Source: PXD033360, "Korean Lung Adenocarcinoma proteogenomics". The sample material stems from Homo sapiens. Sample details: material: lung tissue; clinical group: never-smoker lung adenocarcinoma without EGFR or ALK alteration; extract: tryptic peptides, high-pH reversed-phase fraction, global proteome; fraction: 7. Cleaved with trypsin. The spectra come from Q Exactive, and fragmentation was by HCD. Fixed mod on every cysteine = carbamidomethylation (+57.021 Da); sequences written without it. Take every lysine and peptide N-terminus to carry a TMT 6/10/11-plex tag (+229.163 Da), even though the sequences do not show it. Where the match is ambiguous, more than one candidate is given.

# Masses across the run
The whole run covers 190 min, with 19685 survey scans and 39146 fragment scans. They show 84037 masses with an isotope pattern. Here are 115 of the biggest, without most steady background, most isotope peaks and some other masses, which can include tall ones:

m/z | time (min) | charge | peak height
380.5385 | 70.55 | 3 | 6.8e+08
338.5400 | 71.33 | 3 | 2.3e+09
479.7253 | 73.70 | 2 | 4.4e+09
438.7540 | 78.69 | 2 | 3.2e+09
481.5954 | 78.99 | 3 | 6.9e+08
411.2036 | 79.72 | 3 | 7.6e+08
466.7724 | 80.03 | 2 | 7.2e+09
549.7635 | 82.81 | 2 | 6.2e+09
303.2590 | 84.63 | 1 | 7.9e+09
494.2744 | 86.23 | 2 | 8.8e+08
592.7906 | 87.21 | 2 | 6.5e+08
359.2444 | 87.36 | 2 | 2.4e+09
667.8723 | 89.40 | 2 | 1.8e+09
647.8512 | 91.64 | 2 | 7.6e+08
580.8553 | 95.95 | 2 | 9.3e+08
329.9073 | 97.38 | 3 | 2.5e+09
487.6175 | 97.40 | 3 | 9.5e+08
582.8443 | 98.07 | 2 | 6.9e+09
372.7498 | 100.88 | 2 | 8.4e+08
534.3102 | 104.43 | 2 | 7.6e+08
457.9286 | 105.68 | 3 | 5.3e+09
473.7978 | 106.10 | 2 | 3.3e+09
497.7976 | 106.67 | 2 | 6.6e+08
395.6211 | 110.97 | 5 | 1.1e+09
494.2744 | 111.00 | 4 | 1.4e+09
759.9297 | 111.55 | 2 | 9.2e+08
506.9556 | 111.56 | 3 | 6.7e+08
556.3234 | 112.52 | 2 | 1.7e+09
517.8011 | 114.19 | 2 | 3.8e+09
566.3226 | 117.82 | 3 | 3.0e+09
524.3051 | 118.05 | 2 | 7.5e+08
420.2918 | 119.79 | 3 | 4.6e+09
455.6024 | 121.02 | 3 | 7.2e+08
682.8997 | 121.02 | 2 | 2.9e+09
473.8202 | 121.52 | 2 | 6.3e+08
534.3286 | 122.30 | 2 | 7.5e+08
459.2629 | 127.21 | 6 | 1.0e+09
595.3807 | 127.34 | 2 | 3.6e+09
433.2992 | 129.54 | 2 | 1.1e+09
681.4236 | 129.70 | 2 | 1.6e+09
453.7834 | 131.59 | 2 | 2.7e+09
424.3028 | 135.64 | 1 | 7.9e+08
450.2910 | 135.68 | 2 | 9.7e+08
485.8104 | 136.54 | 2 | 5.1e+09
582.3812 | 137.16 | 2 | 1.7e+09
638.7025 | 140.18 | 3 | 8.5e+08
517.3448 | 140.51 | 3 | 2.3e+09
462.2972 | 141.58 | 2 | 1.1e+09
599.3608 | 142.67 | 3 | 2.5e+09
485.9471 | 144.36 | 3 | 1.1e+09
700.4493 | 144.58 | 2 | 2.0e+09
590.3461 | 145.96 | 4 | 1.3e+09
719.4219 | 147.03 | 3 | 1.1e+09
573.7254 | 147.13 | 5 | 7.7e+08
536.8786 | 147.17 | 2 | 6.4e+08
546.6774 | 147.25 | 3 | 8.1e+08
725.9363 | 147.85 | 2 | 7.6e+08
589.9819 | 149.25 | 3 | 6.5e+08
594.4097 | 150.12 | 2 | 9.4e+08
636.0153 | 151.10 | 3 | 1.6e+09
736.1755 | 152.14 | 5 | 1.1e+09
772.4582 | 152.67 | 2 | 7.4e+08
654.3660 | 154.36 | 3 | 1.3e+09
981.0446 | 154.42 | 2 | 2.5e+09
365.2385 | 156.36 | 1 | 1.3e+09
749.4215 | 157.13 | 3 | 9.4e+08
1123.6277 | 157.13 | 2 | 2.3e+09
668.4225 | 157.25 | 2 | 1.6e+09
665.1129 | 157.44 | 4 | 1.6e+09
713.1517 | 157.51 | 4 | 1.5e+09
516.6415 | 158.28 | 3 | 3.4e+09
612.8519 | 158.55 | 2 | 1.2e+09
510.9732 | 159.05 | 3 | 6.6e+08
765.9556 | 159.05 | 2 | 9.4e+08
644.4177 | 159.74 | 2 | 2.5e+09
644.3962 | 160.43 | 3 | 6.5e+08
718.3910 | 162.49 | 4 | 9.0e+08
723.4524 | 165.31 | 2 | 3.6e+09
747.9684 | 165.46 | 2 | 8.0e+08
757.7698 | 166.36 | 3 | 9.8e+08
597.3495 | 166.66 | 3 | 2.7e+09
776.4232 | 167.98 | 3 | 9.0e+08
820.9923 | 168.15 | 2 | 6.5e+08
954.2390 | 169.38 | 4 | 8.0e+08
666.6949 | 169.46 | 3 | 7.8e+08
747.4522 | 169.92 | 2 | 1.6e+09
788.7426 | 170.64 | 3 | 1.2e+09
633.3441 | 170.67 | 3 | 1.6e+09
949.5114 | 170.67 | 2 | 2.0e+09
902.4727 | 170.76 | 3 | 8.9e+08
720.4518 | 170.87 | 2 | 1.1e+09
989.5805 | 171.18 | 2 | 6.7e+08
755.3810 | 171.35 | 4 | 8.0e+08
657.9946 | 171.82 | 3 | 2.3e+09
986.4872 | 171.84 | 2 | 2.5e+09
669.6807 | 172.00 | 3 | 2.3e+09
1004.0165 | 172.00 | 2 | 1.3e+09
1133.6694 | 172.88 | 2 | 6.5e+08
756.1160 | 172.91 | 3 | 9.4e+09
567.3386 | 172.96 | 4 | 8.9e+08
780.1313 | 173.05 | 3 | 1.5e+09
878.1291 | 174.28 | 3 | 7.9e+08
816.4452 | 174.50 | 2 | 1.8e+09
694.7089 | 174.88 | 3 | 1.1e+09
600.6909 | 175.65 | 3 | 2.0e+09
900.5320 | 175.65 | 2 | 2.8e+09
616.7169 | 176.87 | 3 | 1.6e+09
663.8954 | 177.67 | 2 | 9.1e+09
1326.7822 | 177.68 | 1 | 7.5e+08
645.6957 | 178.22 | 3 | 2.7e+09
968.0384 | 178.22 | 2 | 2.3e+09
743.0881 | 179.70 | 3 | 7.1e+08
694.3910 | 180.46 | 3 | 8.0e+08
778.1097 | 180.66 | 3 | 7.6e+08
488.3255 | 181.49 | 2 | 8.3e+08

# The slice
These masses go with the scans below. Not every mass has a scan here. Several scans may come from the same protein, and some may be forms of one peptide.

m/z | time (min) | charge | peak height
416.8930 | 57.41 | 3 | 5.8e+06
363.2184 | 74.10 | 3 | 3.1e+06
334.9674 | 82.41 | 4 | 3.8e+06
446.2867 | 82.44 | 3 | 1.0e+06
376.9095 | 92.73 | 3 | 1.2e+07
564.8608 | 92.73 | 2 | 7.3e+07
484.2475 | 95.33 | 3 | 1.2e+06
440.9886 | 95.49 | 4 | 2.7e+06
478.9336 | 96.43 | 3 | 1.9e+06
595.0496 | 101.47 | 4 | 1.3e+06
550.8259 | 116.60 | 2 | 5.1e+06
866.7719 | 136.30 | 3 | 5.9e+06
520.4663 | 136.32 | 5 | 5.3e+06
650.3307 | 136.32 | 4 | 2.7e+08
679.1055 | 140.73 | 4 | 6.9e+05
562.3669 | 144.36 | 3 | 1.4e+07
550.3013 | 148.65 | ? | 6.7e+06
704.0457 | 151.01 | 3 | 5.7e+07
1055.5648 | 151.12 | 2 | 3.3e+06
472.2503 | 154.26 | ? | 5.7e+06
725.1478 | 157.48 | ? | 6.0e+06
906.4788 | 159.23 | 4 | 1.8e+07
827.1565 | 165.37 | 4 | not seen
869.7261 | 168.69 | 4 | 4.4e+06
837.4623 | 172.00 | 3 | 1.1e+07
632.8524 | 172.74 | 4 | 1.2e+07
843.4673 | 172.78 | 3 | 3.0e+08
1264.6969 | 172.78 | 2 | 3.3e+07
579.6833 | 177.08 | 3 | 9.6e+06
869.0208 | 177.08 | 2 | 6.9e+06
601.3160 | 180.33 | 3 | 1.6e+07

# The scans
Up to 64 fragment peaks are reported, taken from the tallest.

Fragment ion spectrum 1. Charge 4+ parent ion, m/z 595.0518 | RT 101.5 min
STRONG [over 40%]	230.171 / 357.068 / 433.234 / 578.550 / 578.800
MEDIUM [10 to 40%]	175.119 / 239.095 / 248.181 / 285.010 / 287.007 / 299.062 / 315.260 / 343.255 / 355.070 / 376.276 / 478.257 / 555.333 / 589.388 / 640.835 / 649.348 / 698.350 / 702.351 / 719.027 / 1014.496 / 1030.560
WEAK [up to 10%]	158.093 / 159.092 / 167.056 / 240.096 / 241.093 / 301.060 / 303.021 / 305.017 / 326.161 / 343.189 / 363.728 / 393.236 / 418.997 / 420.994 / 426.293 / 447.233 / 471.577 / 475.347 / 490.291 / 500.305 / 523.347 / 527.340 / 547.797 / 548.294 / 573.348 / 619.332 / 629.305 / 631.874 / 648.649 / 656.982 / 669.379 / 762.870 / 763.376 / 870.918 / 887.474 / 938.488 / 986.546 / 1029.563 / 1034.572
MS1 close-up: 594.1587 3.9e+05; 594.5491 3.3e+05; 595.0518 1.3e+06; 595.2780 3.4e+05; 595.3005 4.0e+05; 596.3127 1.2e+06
Leading candidate: LM[+15.9949]ENTEDWRPRPGTGQSR via the M+2 peak
Reliability: 0.99
Protein: PDZ and LIM domain protein 7 (PDLIM7, Q9NR12)
Fragment assignments: 158.093 y1-NH3, 159.092 Imm-W, 175.119 y1, 230.171 tag ion, 315.260 a1, 343.255 b1, 426.293 b2-CH4SO, 433.234 y11^3, 447.233 y4, 471.577 y12^3, 478.257 y9^2, 490.291 b2, 547.797 y10-NH3^2, 548.294 y10-NH3^2 13C, 555.333 b3-CH4SO, 578.550 precursor-CH4SO^4, 578.800 precursor-CH4SO^4 13C, 619.332 b3, 629.305 y16^3, 640.835 y11-NH3^2, 649.348 y11^2, 669.379 b4-CH4SO, 698.350 y12-NH3^2, 702.351 y7, 762.870 y13-NH3^2, 763.376 y13-NH3^2 13C, 938.488 y9-NH3, 1014.496 b7-CH4SO

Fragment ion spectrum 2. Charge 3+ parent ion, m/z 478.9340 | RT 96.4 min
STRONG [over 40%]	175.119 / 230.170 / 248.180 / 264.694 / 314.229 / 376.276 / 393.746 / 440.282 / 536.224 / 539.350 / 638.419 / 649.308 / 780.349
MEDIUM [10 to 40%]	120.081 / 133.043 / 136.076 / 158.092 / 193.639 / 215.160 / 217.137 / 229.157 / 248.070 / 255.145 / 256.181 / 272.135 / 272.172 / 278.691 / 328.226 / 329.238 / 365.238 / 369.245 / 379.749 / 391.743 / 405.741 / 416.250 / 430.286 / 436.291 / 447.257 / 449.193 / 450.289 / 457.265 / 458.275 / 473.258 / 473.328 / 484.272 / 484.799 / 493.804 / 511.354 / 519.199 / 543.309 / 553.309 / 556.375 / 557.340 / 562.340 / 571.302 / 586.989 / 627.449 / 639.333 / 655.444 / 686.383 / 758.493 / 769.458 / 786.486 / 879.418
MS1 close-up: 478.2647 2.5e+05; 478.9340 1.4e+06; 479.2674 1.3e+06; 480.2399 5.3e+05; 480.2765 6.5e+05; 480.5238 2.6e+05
Leading candidate: RAVVMISCNR
Reliability: 0.99
Protein: Cation-dependent mannose-6-phosphate receptor (M6PR, P20645)
Fragment assignments: 133.043 Imm-C(cam), 158.092 y1-NH3, 175.119 y1, 193.639 b1^2, 229.157 b2^2, 230.170 tag ion, 248.070 internal SC, 272.135 y2-NH3, 278.691 b3^2, 328.226 b4^2, 393.746 b5^2, 440.282 b2-NH3, 449.193 y3, 450.289 b6^2, 473.258 precursor-NH3^3, 484.799 b7-H2O^2, 493.804 b7^2, 519.199 y4-NH3, 536.224 y4, 539.350 b3-NH3, 556.375 b3, 627.449 a4, 638.419 b4-NH3, 649.308 y5, 655.444 b4, 758.493 a5, 769.458 b5-NH3, 780.349 y6, 786.486 b5, 879.418 y7

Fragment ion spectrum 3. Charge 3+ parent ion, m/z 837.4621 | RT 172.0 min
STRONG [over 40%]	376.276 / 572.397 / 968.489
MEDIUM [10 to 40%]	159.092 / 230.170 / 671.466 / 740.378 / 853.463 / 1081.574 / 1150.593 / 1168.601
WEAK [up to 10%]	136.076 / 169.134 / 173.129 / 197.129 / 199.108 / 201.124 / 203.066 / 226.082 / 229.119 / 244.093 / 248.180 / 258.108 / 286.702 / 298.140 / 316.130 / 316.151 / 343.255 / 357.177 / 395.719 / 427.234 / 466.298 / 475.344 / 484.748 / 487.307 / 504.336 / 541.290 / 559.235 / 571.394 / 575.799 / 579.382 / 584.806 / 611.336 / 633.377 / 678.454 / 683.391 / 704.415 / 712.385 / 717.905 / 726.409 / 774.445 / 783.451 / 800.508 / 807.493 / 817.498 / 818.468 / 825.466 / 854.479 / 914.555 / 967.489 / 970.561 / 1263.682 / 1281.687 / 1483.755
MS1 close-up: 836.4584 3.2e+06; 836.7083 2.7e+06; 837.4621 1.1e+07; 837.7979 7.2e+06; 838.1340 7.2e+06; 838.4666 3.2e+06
Leading candidate: LD[-18.0106]GNELDLSLSDLNEVPVK
Reliability: 0.85
Protein: Leucine-rich repeat-containing protein 59 (LRRC59, Q96AG4)
Fragment assignments: 169.134 internal VP-CO, 173.129 internal LS-CO, 197.129 internal VP, 201.124 internal LS, 203.066 internal SD, 226.082 internal NE-H2O, 229.119 internal LD, 230.170 tag ion, 244.093 internal NE, 286.702 y3^2, 298.140 internal DLS-H2O, 316.151 internal DLS, 343.255 b1, 357.177 internal NEL, 376.276 y1, 475.344 y2, 572.397 y3, 611.336 b4, 671.466 y4, 712.385 a5, 740.378 b5, 800.508 y5, 825.466 a6, 853.463 b6, 914.555 y6, 968.489 b7, 1081.574 b8, 1150.593 b9-H2O, 1168.601 b9, 1263.682 b10-H2O, 1281.687 b10, 1483.755 b12

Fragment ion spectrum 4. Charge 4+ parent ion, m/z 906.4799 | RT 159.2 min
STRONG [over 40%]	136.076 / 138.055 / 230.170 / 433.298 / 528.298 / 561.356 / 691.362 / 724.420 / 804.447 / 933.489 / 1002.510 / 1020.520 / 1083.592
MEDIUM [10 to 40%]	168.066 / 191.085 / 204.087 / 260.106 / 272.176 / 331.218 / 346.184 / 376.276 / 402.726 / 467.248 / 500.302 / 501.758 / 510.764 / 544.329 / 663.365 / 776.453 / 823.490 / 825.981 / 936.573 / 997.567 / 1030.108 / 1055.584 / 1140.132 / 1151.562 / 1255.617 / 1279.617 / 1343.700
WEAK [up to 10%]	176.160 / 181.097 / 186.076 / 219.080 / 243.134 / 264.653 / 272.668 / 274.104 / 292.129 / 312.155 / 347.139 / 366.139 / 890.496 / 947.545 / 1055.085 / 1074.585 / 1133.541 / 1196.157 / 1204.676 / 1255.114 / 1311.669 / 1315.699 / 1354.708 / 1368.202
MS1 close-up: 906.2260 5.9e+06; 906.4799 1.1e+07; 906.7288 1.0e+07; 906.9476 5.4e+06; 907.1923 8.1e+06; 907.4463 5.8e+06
Leading candidate: M[+15.9949]SQYLESMQIGDTIEFRGPSGLLVYQGK via the M+1 peak
Reliability: 0.75
Alternative assignments: MSQYLESM[+15.9949]QIGDTIEFRGPSGLLVYQGK via the M+1 peak 0.15
Same sequence; the site is what is uncertain.
Protein: NADH-cytochrome b5 reductase 3 (CYB5R3, P00387)
Fragment assignments for the first candidate: 136.076 Imm-Y, 230.170 tag ion, 272.668 y3-NH3^2, 274.104 internal GDT, 347.139 internal SMQ, 376.276 y1, 433.298 y2, 528.298 b3-CH4SO, 544.329 y3-NH3, 561.356 y3, 691.362 b4-CH4SO, 724.420 y4, 804.447 b5-CH4SO, 823.490 y5, 825.981 y13^2, 890.496 y14^2, 933.489 b6-CH4SO, 936.573 y6, 997.567 y16^2, 1020.520 b7-CH4SO, 1055.085 y17^2, 1055.584 y17^2 13C, 1074.585 y18-H2O^2, 1083.592 y18^2, 1140.132 y19^2, 1151.562 b8-CH4SO, 1279.617 b9-CH4SO

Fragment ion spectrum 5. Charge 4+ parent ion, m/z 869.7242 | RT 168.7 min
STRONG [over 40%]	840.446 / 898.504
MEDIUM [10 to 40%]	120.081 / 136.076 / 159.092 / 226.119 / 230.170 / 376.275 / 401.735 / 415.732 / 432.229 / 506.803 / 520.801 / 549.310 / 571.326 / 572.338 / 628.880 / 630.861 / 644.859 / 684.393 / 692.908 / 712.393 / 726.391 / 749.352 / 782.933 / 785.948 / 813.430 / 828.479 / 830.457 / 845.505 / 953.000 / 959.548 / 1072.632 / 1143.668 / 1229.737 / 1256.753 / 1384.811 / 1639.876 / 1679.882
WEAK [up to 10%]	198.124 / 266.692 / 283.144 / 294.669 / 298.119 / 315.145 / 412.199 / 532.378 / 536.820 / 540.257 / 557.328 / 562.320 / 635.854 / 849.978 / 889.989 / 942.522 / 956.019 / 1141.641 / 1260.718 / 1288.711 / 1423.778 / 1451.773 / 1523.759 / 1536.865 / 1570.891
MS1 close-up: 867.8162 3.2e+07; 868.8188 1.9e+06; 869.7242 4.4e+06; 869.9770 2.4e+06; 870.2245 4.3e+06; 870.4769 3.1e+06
Leading candidate: SDRIEPLTFYLDPQWQLALNPSERK via the M+1 peak
Reliability: 0.99
Protein: Ectonucleotide pyrophosphatase/phosphodiesterase family member 1 (ENPP1, P22413)
Fragment assignments: 120.081 Imm-F, 136.076 Imm-Y, 159.092 Imm-W, 198.124 internal PQ-CO, 226.119 internal PQ, 230.170 tag ion, 266.692 y2^2, 294.669 b3^2, 315.145 internal QW, 376.275 y1, 412.199 internal PQW, 415.732 b5^2, 432.229 b2, 520.801 b7^2, 532.378 y2, 536.820 y7^2, 540.257 internal PQWQ, 562.320 b8-H2O^2, 571.326 b8^2, 572.338 y8^2, 628.880 y9^2, 635.854 b9-H2O^2, 644.859 b9^2, 684.393 b4-NH3, 692.908 y10^2, 726.391 b10^2, 782.933 b11^2, 785.948 y11^2, 813.430 b5-NH3, 828.479 y5-NH3, 830.457 b5, 840.446 b12^2, 845.505 y5, 849.978 y12^2, 889.989 y13-NH3^2, 898.504 y13^2, 942.522 y6-NH3, 953.000 b14^2, 956.019 y14^2, 959.548 y6, 1072.632 y7, 1141.641 b8, 1143.668 y8, 1256.753 y9, 1260.718 a9, 1288.711 b9, 1384.811 y10, 1423.778 a10, 1451.773 b10, 1570.891 y11, 1679.882 b12

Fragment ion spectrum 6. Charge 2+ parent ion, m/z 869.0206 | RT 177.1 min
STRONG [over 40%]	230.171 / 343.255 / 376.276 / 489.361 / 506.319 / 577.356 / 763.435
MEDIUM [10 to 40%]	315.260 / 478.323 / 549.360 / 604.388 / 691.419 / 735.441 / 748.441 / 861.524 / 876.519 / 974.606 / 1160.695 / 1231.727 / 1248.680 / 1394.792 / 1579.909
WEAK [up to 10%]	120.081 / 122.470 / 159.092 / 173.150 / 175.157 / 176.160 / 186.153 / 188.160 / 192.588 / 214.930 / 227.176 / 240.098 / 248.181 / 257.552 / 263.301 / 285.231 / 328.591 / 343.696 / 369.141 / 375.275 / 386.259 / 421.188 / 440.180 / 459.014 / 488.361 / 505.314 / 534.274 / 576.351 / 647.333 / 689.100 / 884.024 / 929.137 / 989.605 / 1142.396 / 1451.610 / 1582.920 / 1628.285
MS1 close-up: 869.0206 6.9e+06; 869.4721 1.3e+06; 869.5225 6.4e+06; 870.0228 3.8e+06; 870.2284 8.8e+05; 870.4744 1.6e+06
Leading candidate: LYAWLLGSDIK
Reliability: 0.99
Protein: Protein DOP1B (DOP1B, Q9Y3R5)
Fragment assignments: 159.092 Imm-W, 227.176 internal LL, 230.171 tag ion, 315.260 a1, 343.255 b1, 376.276 y1, 421.188 internal YAW, 478.323 a2, 489.361 y2, 506.319 b2, 534.274 internal YAWL, 549.360 a3, 577.356 b3, 604.388 y3, 691.419 y4, 735.441 a4, 748.441 y5, 763.435 b4, 861.524 y6, 876.519 b5, 974.606 y7, 989.605 b6, 1160.695 y8, 1231.727 y9, 1248.680 b9, 1394.792 y10

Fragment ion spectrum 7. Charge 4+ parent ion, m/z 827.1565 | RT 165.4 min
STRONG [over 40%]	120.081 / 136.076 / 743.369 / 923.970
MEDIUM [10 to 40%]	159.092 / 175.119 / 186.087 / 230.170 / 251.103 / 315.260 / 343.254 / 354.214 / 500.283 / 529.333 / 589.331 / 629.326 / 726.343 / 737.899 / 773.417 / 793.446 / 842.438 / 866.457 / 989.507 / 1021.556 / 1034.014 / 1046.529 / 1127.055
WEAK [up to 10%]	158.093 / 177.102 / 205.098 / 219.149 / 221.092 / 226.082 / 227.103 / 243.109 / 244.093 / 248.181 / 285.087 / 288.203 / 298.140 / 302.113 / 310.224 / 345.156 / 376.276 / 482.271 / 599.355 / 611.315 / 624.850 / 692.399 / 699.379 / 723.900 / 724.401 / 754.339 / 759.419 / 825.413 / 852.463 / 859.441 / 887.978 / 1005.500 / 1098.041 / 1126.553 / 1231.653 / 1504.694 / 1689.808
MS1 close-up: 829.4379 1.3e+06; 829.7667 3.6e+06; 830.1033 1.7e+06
Leading candidate: LWYTLDRAPEAWDYGQGFVNEEM[+15.9949]IR via the M+1 peak
Reliability: 0.98
Protein: NADH-cytochrome b5 reductase 3 (CYB5R3, P00387)
Fragment assignments: 120.081 Imm-F, 136.076 Imm-Y, 158.093 y1-NH3, 159.092 Imm-W, 175.119 y1, 177.102 internal GF-CO, 186.087 internal GQ, 205.098 internal GF, 221.092 internal YG, 226.082 internal NE-H2O, 227.103 internal PE, 230.170 tag ion, 243.109 internal GQG, 244.093 internal NE, 288.203 y2, 298.140 internal APE, 302.113 internal WD, 315.260 a1, 343.254 b1, 500.283 y4-CH4SO, 529.333 b2, 589.331 b7^2, 624.850 b8^2, 629.326 y5-CH4SO, 692.399 b3, 737.899 b10^2, 743.369 y6-CH4SO, 773.417 b11^2, 793.446 b4, 842.438 y7-CH4SO, 866.457 b12^2, 923.970 b13^2, 989.507 y8-CH4SO, 1005.500 b14^2, 1021.556 b6, 1034.014 b15^2, 1046.529 y9-CH4SO, 1098.041 b16^2, 1126.553 b17^2, 1127.055 b17^2 13C

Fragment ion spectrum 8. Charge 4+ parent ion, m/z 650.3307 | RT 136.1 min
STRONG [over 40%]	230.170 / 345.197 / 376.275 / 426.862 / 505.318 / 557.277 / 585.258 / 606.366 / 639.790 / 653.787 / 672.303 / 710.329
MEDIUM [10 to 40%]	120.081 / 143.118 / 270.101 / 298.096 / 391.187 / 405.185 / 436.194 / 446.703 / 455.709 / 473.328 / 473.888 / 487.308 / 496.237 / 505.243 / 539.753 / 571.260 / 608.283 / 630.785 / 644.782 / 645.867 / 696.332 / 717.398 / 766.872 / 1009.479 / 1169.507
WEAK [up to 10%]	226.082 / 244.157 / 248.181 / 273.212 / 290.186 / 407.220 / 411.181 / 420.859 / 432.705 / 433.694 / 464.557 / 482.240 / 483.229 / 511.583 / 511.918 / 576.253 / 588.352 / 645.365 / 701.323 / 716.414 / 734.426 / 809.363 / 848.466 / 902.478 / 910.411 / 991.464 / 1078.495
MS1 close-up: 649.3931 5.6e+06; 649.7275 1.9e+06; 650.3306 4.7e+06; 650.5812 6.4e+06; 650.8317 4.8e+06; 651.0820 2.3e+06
Leading candidate: DPDDHTVCHLLFANQTEK
Reliability: 0.99
Protein: NADH-cytochrome b5 reductase 3 (CYB5R3, P00387)
Fragment assignments: 120.081 Imm-F, 230.170 tag ion, 244.157 y2-H2O^2, 270.101 internal CH-CO, 298.096 internal CH, 345.197 b1, 376.275 y1, 405.185 b5^2, 411.181 internal CHL, 436.194 b9^3, 446.703 b6-H2O^2, 455.709 b6^2, 473.888 b10^3, 487.308 y2-H2O, 496.237 b7-H2O^2, 505.243 b7^2, 505.318 y2, 511.583 b11^3, 511.918 b11^3 13C, 557.277 b3, 576.253 b8-H2O^2, 585.258 b8^2, 588.352 y3-H2O, 606.366 y3, 644.782 b9-H2O^2, 653.787 b9^2, 672.303 b4, 701.323 b10-H2O^2, 710.329 b10^2, 716.414 y4-H2O, 717.398 y4-NH3, 734.426 y4, 766.872 b11^2, 809.363 b5, 848.466 y5, 902.478 y6-NH3, 910.411 b6, 991.464 b7-H2O, 1009.479 b7, 1169.507 b8

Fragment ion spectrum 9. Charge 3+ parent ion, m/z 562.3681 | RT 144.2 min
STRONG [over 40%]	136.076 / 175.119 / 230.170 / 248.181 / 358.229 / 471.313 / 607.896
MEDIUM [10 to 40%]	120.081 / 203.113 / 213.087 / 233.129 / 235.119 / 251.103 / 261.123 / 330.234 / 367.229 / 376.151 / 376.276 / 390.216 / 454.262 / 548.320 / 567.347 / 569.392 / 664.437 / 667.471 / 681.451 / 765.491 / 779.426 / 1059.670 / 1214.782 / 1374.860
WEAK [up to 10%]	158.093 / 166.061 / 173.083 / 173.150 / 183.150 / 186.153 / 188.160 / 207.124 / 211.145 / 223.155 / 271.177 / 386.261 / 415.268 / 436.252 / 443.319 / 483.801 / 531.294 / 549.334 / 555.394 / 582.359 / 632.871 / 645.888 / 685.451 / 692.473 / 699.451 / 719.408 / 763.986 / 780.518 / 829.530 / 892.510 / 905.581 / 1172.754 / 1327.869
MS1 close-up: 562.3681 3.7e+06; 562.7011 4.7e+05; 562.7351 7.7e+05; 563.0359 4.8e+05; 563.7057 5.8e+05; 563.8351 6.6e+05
Leading candidate: QLPLVKPYLR
Reliability: 0.99
Protein: Clathrin heavy chain 1 (CLTC, Q00610) (or a close relative)
Fragment assignments: 136.076 Imm-Y, 158.093 y1-NH3, 175.119 y1, 230.170 tag ion, 271.177 y2-NH3, 330.234 a1, 358.229 b1, 443.319 a2, 471.313 b2, 531.294 y4-NH3, 548.320 y4, 569.392 b6^2, 607.896 y8^2, 664.437 y9^2, 667.471 internal PLVK, 681.451 b4, 699.451 b8^2, 780.518 b5, 905.581 y5, 1214.782 y8, 1327.869 y9

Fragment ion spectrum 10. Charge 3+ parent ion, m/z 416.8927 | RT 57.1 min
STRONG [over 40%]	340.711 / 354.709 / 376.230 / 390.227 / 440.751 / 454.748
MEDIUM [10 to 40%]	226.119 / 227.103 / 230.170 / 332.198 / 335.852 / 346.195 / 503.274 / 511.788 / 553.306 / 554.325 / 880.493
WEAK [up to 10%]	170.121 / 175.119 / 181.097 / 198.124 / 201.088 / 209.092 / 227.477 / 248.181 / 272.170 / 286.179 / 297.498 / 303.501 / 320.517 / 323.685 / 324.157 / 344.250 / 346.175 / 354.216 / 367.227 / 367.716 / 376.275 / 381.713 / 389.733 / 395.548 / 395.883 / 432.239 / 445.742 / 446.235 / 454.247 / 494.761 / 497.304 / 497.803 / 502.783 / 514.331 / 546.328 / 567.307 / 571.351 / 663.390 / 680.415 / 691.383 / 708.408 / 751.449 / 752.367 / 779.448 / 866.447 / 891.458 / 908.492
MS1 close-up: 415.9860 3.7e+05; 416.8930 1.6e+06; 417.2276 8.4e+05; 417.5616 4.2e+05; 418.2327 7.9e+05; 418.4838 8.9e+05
Leading candidate: RQGHAEPQP
Reliability: 0.99
Protein: Cytosolic acyl coenzyme A thioester hydrolase (ACOT7, O00154)
Fragment assignments: 201.088 internal AE, 226.119 y2-H2O, 227.103 y2-NH3, 230.170 tag ion, 286.179 b3^2, 324.157 y3-NH3, 346.195 b4-NH3^2, 354.709 b4^2, 381.713 b5-NH3^2, 390.227 b5^2, 445.742 b6-H2O^2, 446.235 b6-NH3^2, 454.748 b6^2, 494.761 b7-NH3^2, 497.304 b2-NH3, 503.274 b7^2, 514.331 b2, 554.325 b3-NH3, 567.307 b8^2, 571.351 b3, 680.415 a4, 691.383 b4-NH3, 708.408 b4, 751.449 a5, 779.448 b5, 880.493 a6, 891.458 b6-NH3, 908.492 b6

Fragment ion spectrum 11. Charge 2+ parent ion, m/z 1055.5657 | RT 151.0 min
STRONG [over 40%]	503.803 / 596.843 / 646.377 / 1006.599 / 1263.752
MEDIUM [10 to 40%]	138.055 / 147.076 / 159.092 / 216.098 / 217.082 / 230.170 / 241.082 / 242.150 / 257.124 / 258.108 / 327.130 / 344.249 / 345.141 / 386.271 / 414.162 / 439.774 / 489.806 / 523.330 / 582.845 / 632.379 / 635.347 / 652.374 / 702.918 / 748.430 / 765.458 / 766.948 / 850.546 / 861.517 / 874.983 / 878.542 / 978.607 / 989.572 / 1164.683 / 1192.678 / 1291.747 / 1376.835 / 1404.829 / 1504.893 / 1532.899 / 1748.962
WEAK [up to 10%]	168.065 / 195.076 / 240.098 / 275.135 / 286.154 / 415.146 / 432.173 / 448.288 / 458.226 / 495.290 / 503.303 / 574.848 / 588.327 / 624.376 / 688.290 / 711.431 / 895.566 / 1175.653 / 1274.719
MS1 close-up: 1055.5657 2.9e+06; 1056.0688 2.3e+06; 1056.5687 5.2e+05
Leading candidate: RHEILQWVLQTDSQQ
Reliability: 0.99
Protein: Leucine-rich repeat-containing protein 59 (LRRC59, Q96AG4)
Fragment assignments: 147.076 y1, 159.092 Imm-W, 216.098 internal SQ, 217.082 internal TD, 230.170 tag ion, 242.150 internal LQ, 257.124 y2-H2O, 258.108 y2-NH3, 275.135 y2, 286.154 internal WV, 345.141 y3-NH3, 386.271 b1, 432.173 internal QTDS, 458.226 internal LQTD, 523.330 b2, 588.327 b7-NH3^2, 596.843 b7^2, 624.376 a3, 635.347 b3-NH3, 646.377 b8^2, 652.374 b3, 688.290 y6-H2O, 702.918 b9^2, 748.430 b4-NH3, 765.458 b4, 766.948 b10^2, 850.546 a5, 861.517 b5-NH3, 874.983 b12^2, 878.542 b5, 978.607 a6, 989.572 b6-NH3, 1006.599 b6, 1164.683 a7, 1175.653 b7-NH3, 1192.678 b7, 1263.752 a8, 1274.719 b8-NH3, 1291.747 b8, 1376.835 a9, 1404.829 b9, 1504.893 a10, 1532.899 b10, 1748.962 b12

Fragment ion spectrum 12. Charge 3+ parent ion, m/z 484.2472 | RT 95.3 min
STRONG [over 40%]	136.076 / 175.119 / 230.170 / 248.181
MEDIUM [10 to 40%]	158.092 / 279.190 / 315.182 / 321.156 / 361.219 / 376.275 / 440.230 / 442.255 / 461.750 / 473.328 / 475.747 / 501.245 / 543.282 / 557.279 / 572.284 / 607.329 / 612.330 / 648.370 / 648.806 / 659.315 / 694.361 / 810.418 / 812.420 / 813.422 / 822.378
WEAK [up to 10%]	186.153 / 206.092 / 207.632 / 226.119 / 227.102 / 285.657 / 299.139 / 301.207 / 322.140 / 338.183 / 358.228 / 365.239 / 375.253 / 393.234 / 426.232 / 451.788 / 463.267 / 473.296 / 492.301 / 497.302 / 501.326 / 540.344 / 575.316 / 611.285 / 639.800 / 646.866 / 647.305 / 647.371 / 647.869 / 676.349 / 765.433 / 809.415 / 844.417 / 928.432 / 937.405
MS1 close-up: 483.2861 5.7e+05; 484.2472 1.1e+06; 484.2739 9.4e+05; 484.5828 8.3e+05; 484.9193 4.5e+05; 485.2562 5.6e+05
Leading candidate: AGRDYSAYYR
Reliability: 0.99
Protein: Keratin, type I cytoskeletal 20 (KRT20, P35900) (or a close relative)
Fragment assignments: 136.076 Imm-Y, 158.092 y1-NH3, 175.119 y1, 230.170 tag ion, 301.207 b1, 315.182 b4^2, 321.156 y2-NH3, 322.140 internal YSA, 338.183 y2, 358.228 b2, 440.230 b6^2, 475.747 b7^2, 497.302 b3-NH3, 501.245 y3, 557.279 b8^2, 572.284 y4, 612.330 b4-NH3, 659.315 y5, 822.378 y6, 937.405 y7

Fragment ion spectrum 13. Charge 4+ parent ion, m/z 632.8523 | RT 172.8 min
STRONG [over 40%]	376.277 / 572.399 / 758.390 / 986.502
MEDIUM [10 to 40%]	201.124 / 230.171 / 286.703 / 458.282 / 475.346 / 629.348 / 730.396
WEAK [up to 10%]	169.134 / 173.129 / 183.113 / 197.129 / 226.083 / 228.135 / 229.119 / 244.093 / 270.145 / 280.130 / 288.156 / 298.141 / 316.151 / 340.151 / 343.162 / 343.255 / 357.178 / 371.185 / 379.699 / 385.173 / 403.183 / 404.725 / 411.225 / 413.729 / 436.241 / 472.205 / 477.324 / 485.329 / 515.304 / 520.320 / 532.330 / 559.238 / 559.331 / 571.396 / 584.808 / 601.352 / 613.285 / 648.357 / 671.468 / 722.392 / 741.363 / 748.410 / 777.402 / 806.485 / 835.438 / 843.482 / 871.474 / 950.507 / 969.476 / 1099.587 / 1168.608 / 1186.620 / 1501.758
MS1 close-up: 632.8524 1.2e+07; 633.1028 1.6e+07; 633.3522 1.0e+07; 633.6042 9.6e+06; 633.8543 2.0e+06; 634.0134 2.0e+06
Against scan 3, this peptide measures about 18.02 Da heavier. The peaks in common include scan 3's b1, y1, y2, y3, y3^2 and y4. Moved by the same mass: that scan's b4 to 629.348, b5 to 758.390, b6 to 871.474, b7 to 986.502, b8 to 1099.587.
Leading candidate: LDGNELDLSLSDLNEVPVK
Reliability: 0.99
Protein: Leucine-rich repeat-containing protein 59 (LRRC59, Q96AG4)
Fragment assignments: 169.134 internal VP-CO, 173.129 internal LS-CO, 183.113 internal LS-H2O, 197.129 internal VP, 201.124 internal LS, 226.083 internal NE-H2O, 228.135 internal LN, 229.119 internal LD, 230.171 tag ion, 244.093 internal NE, 270.145 internal SLS-H2O, 286.703 y3^2, 288.156 internal SLS, 298.141 internal DLS-H2O, 316.151 internal DLS, 343.162 internal DLN, 343.255 b1, 357.178 internal NEL, 376.277 y1, 403.183 internal SLSD, 458.282 b2, 472.205 internal NELD, 475.346 y2, 515.304 b3, 572.399 y3, 601.352 a4, 629.348 b4, 671.468 y4, 730.396 a5, 741.363 b5-NH3, 758.390 b5, 843.482 a6, 871.474 b6, 969.476 b7-NH3, 986.502 b7, 1099.587 b8, 1168.608 b9-H2O, 1186.620 b9, 1501.758 b12

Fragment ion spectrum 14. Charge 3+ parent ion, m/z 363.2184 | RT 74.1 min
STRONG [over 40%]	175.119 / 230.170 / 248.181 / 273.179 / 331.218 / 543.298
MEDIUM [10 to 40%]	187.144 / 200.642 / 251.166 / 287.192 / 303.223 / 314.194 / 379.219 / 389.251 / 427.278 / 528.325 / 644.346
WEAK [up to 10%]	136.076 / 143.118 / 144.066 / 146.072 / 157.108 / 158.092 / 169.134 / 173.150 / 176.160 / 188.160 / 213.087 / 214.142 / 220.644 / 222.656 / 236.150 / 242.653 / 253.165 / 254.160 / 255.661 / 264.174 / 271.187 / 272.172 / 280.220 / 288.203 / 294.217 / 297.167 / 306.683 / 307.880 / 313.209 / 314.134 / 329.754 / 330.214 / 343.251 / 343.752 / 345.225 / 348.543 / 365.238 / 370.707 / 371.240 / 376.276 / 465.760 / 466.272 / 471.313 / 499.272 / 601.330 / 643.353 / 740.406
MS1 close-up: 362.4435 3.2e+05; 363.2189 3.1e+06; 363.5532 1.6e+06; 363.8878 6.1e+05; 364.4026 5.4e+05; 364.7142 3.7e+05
Leading candidate: TPDTIRR
Reliability: 0.95
Protein: Clathrin heavy chain 1 (CLTC, Q00610)
Fragment assignments: 157.108 y1-H2O, 158.092 y1-NH3, 175.119 y1, 213.087 internal PD, 214.142 y3-NH3^2, 222.656 y3^2, 230.170 tag ion, 264.174 y4-H2O^2, 273.179 y4^2, 303.223 a1, 313.209 y2-H2O, 314.134 internal PDT, 314.194 y2-NH3, 331.218 b1, 370.707 y6-NH3^2, 371.240 internal TIR, 379.219 y6^2, 427.278 y3-NH3, 528.325 y4-NH3, 543.298 b3, 643.353 y5-NH3, 644.346 b4, 740.406 y6-NH3

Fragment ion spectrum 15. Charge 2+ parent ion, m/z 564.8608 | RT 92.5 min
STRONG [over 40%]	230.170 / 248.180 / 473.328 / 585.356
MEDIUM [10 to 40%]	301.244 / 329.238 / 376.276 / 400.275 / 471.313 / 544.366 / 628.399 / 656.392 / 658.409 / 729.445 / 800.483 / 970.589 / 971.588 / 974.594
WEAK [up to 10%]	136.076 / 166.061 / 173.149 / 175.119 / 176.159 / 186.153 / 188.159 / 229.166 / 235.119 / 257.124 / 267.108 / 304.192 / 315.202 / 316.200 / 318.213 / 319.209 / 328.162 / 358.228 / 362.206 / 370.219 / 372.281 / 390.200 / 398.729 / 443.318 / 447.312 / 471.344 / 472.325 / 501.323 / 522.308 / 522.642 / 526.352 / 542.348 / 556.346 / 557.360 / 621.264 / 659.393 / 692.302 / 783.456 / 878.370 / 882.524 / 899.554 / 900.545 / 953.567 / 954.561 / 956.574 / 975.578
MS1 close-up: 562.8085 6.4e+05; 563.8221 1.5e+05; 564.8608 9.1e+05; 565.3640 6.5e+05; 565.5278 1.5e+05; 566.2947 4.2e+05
Leading candidate: VAANAPK
Reliability: 0.99
Protein: Clathrin heavy chain 1 (CLTC, Q00610)
Fragment assignments: 230.170 tag ion, 257.124 internal AAN, 301.244 a1, 328.162 internal AANA, 329.238 b1, 372.281 a2, 376.276 y1, 400.275 b2, 443.318 a3, 471.313 b3, 473.328 y2, 526.352 y3-H2O, 544.366 y3, 556.346 precursor-NH3^2, 557.360 a4, 585.356 b4, 628.399 a5, 656.392 b5, 658.409 y4, 729.445 y5, 783.456 y6-NH3, 800.483 y6

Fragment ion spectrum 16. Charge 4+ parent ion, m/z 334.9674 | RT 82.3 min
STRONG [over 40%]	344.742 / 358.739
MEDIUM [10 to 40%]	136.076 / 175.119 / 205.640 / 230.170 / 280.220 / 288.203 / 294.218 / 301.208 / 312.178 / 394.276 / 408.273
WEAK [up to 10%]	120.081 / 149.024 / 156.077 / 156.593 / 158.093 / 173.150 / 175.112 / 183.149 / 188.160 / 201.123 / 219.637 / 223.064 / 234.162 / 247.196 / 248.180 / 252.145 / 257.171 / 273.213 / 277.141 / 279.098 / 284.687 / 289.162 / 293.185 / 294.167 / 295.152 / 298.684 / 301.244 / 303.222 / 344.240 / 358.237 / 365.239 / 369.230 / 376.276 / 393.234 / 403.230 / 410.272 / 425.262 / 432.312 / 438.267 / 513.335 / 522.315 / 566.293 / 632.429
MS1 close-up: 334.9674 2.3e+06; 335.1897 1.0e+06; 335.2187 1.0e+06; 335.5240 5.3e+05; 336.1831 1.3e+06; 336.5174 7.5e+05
Leading candidate: KEVPIHR
Reliability: 0.99
Protein: Staphylococcal nuclease domain-containing protein 1 (SND1, Q7KZF4)
Fragment assignments: 156.593 y2^2, 158.093 y1-NH3, 175.119 y1, 230.170 tag ion, 294.167 y2-H2O, 294.218 b1^2, 295.152 y2-NH3, 312.178 y2, 358.739 b2^2, 408.273 b3^2, 425.262 y3, 522.315 y4

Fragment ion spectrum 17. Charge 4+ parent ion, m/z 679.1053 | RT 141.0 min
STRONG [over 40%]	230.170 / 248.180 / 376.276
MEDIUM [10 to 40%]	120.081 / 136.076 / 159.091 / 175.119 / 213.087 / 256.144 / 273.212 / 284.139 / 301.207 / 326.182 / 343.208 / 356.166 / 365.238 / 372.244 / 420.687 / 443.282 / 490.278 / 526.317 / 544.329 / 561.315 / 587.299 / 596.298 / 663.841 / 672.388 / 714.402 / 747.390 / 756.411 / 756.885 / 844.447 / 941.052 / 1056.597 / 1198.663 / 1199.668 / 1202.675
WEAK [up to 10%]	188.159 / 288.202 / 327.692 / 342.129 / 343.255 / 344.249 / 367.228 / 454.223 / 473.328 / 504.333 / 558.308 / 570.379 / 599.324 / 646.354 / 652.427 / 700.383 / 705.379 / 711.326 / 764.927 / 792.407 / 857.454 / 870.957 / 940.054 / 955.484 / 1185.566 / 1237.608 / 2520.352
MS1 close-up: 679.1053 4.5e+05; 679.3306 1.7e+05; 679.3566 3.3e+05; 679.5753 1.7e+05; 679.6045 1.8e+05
Leading candidate: AAATQPDAKDTPDEPWAFPAR
Reliability: 0.99
Protein: Staphylococcal nuclease domain-containing protein 1 (SND1, Q7KZF4)
Fragment assignments: 120.081 Imm-F, 159.091 Imm-W, 175.119 y1, 213.087 internal PD, 230.170 tag ion, 256.144 internal PW-CO, 273.212 a1, 284.139 internal PW, 301.207 b1, 326.182 y3-NH3, 342.129 internal PDE, 343.208 y3, 344.249 a2, 372.244 b2, 443.282 b3, 490.278 y4, 526.317 b4-H2O, 544.329 b4, 561.315 y5, 672.388 b5, 714.402 b10^2, 747.390 y6, 756.411 b11-NH3^2, 764.927 b11^2, 844.447 y7, 857.454 internal PDAKDT, 870.957 b13^2, 955.484 y8-H2O, 1185.566 y10

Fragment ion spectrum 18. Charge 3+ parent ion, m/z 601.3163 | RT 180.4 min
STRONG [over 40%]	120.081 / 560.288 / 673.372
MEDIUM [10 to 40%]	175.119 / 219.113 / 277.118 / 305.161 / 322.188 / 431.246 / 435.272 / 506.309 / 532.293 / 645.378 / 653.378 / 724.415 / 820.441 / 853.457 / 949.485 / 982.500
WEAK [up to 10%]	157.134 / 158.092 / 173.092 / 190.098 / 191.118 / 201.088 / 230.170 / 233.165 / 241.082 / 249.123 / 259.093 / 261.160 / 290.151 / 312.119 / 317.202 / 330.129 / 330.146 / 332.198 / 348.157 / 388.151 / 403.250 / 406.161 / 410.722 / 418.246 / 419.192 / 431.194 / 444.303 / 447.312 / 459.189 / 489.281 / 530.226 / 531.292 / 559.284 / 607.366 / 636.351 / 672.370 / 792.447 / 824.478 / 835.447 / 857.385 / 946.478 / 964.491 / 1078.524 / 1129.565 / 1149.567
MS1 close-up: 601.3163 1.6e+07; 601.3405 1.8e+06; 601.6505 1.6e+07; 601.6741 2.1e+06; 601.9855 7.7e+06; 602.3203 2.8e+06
Leading candidate: SNELFEEAFAIFR
Reliability: 0.99
Protein: Clathrin heavy chain 1 (CLTC, Q00610)
Fragment assignments: 120.081 Imm-F, 158.092 y1-NH3, 173.092 internal EA-CO, 175.119 y1, 191.118 internal AF-CO, 201.088 internal EA, 219.113 internal AF, 230.170 tag ion, 233.165 internal LF-CO, 241.082 internal EE-H2O, 249.123 internal FE-CO, 259.093 internal EE, 261.160 internal LF, 277.118 internal FE, 290.151 internal AFA, 305.161 y2-NH3, 312.119 internal EEA-H2O, 317.202 b1, 322.188 y2, 330.129 internal EEA, 330.146 internal EAF-H2O, 332.198 internal FAI, 348.157 internal EAF, 388.151 internal FEE-H2O, 403.250 a2, 406.161 internal FEE, 418.246 y3-NH3, 419.192 internal EAFA, 431.246 b2, 435.272 y3, 489.281 y4-NH3, 506.309 y4, 532.293 a3, 560.288 b3, 636.351 y5-NH3, 645.378 a4, 653.378 y5, 673.372 b4, 724.415 y6, 792.447 a5, 820.441 b5, 835.447 y7-H2O, 853.457 y7, 949.485 b6, 964.491 y8-H2O, 982.500 y8, 1078.524 b7, 1129.565 y9, 1149.567 b8

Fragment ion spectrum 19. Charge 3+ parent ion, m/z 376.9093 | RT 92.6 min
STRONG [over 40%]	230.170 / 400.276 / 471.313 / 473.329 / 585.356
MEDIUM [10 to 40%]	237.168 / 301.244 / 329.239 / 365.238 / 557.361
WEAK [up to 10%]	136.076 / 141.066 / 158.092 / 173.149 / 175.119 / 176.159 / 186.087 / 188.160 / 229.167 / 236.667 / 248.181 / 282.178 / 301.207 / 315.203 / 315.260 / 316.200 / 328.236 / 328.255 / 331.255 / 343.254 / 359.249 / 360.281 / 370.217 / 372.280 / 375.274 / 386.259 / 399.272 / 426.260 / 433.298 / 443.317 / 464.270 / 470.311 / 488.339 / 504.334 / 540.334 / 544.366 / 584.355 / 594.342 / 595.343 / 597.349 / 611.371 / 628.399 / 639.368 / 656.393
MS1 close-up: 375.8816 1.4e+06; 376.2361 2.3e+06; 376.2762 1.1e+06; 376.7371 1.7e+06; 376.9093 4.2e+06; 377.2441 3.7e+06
Same neutral mass as scan 15, in a different charge state and at about the same time. The peaks in common include scan 15's b1, b2, b3, b4, b5, y2 and y3.
Leading candidate: VAANAPK
Reliability: 0.95
Protein: Clathrin heavy chain 1 (CLTC, Q00610)
Fragment assignments: 158.092 internal AN-CO, 186.087 internal AN, 230.170 tag ion, 237.168 y2^2, 301.244 a1, 329.239 b1, 359.249 y1-NH3, 372.280 a2, 400.276 b2, 443.317 a3, 471.313 b3, 473.329 y2, 544.366 y3, 557.361 a4, 585.356 b4, 628.399 a5, 639.368 b5-NH3, 656.393 b5

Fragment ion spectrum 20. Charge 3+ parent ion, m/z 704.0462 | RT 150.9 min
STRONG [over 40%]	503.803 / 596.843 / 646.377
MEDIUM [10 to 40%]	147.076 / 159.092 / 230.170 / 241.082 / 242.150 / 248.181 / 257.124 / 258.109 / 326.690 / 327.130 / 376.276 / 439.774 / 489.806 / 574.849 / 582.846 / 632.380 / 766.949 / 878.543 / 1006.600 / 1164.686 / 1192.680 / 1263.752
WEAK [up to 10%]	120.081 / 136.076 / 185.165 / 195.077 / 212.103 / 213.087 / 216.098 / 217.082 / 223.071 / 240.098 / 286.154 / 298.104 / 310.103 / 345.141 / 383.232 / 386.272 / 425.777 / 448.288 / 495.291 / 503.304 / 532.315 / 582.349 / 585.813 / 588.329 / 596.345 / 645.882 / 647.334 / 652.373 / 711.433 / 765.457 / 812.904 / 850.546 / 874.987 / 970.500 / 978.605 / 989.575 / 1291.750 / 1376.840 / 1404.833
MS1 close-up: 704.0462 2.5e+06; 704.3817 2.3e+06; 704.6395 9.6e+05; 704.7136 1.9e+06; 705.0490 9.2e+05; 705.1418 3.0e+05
Same neutral mass as scan 11, at another charge and at about the same time. Recurring here: that scan's b7, b7^2, b8, b8^2, b9, b10^2, b12^2 and y1.
Leading candidate: RHEILQWVLQTDSQQ
Reliability: 0.99
Protein: Leucine-rich repeat-containing protein 59 (LRRC59, Q96AG4)
Fragment assignments: 147.076 y1, 159.092 Imm-W, 216.098 internal SQ, 217.082 internal TD, 230.170 tag ion, 242.150 internal LQ, 257.124 y2-H2O, 258.109 y2-NH3, 286.154 internal WV, 326.690 b3^2, 345.141 y3-NH3, 383.232 b4^2, 386.272 b1, 439.774 b5^2, 495.291 b6-NH3^2, 503.803 b6^2, 588.329 b7-NH3^2, 596.843 b7^2, 646.377 b8^2, 652.373 b3, 765.457 b4, 766.949 b10^2, 850.546 a5, 874.987 b12^2, 878.543 b5, 978.605 a6, 989.575 b6-NH3, 1006.600 b6, 1164.686 a7, 1192.680 b7, 1263.752 a8, 1291.750 b8, 1376.840 a9, 1404.833 b9

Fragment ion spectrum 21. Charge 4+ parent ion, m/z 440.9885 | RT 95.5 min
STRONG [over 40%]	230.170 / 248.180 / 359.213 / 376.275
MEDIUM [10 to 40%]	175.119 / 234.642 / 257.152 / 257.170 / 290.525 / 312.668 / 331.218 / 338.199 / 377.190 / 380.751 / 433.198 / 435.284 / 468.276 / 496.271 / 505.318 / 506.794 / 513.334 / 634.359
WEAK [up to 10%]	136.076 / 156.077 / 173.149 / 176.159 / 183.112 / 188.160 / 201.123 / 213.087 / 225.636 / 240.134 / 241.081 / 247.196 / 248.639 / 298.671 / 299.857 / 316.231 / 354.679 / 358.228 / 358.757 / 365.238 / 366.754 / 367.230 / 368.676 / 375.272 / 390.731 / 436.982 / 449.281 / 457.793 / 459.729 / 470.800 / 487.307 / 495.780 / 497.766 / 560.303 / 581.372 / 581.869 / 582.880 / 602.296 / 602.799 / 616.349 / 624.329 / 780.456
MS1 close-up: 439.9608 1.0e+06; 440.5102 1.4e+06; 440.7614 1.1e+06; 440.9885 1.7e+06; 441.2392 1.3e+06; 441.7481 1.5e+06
Leading candidate: EHQEEVD[-18.0106]GLHK
Reliability: 0.85
Protein: Keratin, type I cytoskeletal 20 (KRT20, P35900) (or a close relative)
Fragment assignments: 230.170 tag ion, 248.639 b2^2, 257.170 y2^2, 312.668 b3^2, 331.218 a1, 359.213 b1, 368.676 b4-NH3^2, 376.275 y1, 377.190 b4^2, 390.731 y5^2, 433.198 b5-NH3^2, 468.276 a2, 495.780 y7-H2O^2, 496.271 b2, 513.334 y2, 560.303 y8-H2O^2, 624.329 b3, 780.456 y5

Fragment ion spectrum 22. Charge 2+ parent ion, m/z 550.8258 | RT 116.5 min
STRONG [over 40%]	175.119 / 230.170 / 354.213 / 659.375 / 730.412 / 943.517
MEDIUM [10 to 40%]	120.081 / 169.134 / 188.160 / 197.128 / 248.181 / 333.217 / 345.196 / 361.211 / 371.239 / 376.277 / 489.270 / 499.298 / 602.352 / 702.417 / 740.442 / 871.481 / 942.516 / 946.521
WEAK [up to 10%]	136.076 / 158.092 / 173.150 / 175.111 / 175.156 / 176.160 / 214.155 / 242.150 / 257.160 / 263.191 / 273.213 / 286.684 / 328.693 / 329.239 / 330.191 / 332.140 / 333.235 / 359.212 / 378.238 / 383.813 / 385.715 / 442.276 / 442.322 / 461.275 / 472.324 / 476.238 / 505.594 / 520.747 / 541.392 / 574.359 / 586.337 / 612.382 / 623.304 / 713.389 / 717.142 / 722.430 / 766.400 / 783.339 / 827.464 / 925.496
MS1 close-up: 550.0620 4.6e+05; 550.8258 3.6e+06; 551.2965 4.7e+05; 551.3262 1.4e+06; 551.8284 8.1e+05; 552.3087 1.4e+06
Leading candidate: MQIGAPVR
Reliability: 0.99
Protein: Polypeptide N-acetylgalactosaminyltransferase 3 (GALNT3, Q14435)
Fragment assignments: 158.092 y1-NH3, 169.134 internal PV-CO, 175.119 y1, 197.128 internal PV, 214.155 internal QI-CO, 230.170 tag ion, 242.150 internal QI, 257.160 y2-NH3, 333.217 a1, 354.213 y3-NH3, 361.211 b1, 371.239 y3, 442.276 y4, 461.275 a2, 489.270 b2, 499.298 y5, 574.359 a3, 602.352 b3, 612.382 y6, 659.375 b4, 702.417 a5, 713.389 b5-NH3, 730.412 b5, 740.442 y7, 827.464 b6

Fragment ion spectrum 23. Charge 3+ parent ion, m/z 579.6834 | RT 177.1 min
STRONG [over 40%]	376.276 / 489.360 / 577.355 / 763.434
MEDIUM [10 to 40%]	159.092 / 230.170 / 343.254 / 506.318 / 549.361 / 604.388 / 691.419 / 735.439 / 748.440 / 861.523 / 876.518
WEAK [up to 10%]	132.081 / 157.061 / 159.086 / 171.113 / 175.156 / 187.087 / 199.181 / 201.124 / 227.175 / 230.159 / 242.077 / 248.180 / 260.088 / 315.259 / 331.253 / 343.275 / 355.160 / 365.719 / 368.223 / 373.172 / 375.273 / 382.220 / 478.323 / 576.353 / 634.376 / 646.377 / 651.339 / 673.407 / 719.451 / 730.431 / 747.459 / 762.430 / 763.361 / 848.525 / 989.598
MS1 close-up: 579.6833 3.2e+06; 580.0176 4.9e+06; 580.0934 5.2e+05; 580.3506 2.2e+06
Same neutral mass as scan 6, at another charge and at about the same time. The peaks in common include scan 6's b5, b6, y1, y2, y3, y4, y5 and y6.
Leading candidate: LYAWLLGSDIK
Reliability: 0.99
Protein: Protein DOP1B (DOP1B, Q9Y3R5)
Fragment assignments: 159.092 Imm-W, 171.113 internal LG, 199.181 internal LL-CO, 227.175 internal LL, 230.170 tag ion, 242.077 internal GSD-H2O, 260.088 internal GSD, 315.259 a1, 343.254 b1, 365.719 y5-H2O^2, 373.172 internal LGSD, 376.276 y1, 478.323 a2, 489.360 y2, 506.318 b2, 549.361 a3, 577.355 b3, 604.388 y3, 673.407 y4-H2O, 691.419 y4, 730.431 y5-H2O, 735.439 a4, 748.440 y5, 763.434 b4, 848.525 a5, 861.523 y6, 876.518 b5, 989.598 b6

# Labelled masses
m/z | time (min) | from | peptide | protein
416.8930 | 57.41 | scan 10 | RQGHAEPQP | ACOT7
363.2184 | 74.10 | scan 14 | TPDTIRR | CLTC
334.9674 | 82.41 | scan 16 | KEVPIHR | SND1
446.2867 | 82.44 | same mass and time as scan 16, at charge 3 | KEVPIHR | SND1
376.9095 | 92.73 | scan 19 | VAANAPK | CLTC
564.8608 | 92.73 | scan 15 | VAANAPK | CLTC
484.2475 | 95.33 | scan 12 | AGRDYSAYYR | KRT20 (or a close relative)
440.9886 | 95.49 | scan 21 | EHQEEVD[-18.0106]GLHK | KRT20 (or a close relative)
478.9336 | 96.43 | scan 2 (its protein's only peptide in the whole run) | RAVVMISCNR | M6PR (rests on one peptide)
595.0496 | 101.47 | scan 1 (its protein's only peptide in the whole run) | LM[+15.9949]ENTEDWRPRPGTGQSR via the M+2 peak | PDLIM7 (rests on one peptide)
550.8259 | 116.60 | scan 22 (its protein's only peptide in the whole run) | MQIGAPVR | GALNT3 (rests on one peptide)
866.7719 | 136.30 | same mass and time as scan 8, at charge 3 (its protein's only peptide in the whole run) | DPDDHTVCHLLFANQTEK | CYB5R3 (rests on one peptide)
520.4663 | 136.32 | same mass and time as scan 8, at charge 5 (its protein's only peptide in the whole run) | DPDDHTVCHLLFANQTEK | CYB5R3 (rests on one peptide)
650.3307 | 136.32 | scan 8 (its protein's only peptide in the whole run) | DPDDHTVCHLLFANQTEK | CYB5R3 (rests on one peptide)
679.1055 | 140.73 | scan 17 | AAATQPDAKDTPDEPWAFPAR | SND1
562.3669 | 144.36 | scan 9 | QLPLVKPYLR | CLTC (or a close relative)
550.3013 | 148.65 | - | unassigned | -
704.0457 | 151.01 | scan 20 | RHEILQWVLQTDSQQ | LRRC59
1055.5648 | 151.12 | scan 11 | RHEILQWVLQTDSQQ | LRRC59
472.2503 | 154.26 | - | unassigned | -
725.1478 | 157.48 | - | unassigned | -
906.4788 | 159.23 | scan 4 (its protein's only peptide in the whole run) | M[+15.9949]SQYLESMQIGDTIEFRGPSGLLVYQGK via the M+1 peak (site uncertain) | CYB5R3 (rests on one peptide)
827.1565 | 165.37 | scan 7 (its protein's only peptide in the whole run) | LWYTLDRAPEAWDYGQGFVNEEM[+15.9949]IR via the M+1 peak | CYB5R3 (rests on one peptide)
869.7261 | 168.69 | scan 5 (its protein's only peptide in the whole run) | SDRIEPLTFYLDPQWQLALNPSERK via the M+1 peak | ENPP1 (rests on one peptide)
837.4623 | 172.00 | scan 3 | LD[-18.0106]GNELDLSLSDLNEVPVK | LRRC59
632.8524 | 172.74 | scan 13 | LDGNELDLSLSDLNEVPVK | LRRC59
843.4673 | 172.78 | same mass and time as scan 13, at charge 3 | LDGNELDLSLSDLNEVPVK | LRRC59
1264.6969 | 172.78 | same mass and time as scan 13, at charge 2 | LDGNELDLSLSDLNEVPVK | LRRC59
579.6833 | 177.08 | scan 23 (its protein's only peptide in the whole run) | LYAWLLGSDIK | DOP1B (rests on one peptide)
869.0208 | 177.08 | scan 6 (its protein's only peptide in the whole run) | LYAWLLGSDIK | DOP1B (rests on one peptide)
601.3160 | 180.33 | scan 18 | SNELFEEAFAIFR | CLTC

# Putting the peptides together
- Scans 3, 11, 13 and 20: 2 peptides of Leucine-rich repeat-containing protein 59 (LRRC59, Q96AG4). These scans cover residues 15-33 and 293-307 of its 307 residues.
- Scans 4, 7 and 8: 3 peptides of NADH-cytochrome b5 reductase 3 (CYB5R3, P00387). These scans cover residues 127-154, 197-214 and 235-259 of its 301 residues.
- Scans 9, 14, 15, 18 and 19: 4 peptides of Clathrin heavy chain 1 (CLTC, Q00610). These scans cover residues 383-389, 394-400, 1061-1073 and 1444-1453 of its 1675 residues. 1 of the peptides could also come from a close relative.
- Scans 12 and 21: 2 peptides of Keratin, type I cytoskeletal 20 (KRT20, P35900). These scans cover residues 113-122 and 207-217 of its 424 residues.
- Scans 16 and 17: 2 peptides of Staphylococcal nuclease domain-containing protein 1 (SND1, Q7KZF4). These scans cover residues 63-83 and 497-503 of its 910 residues.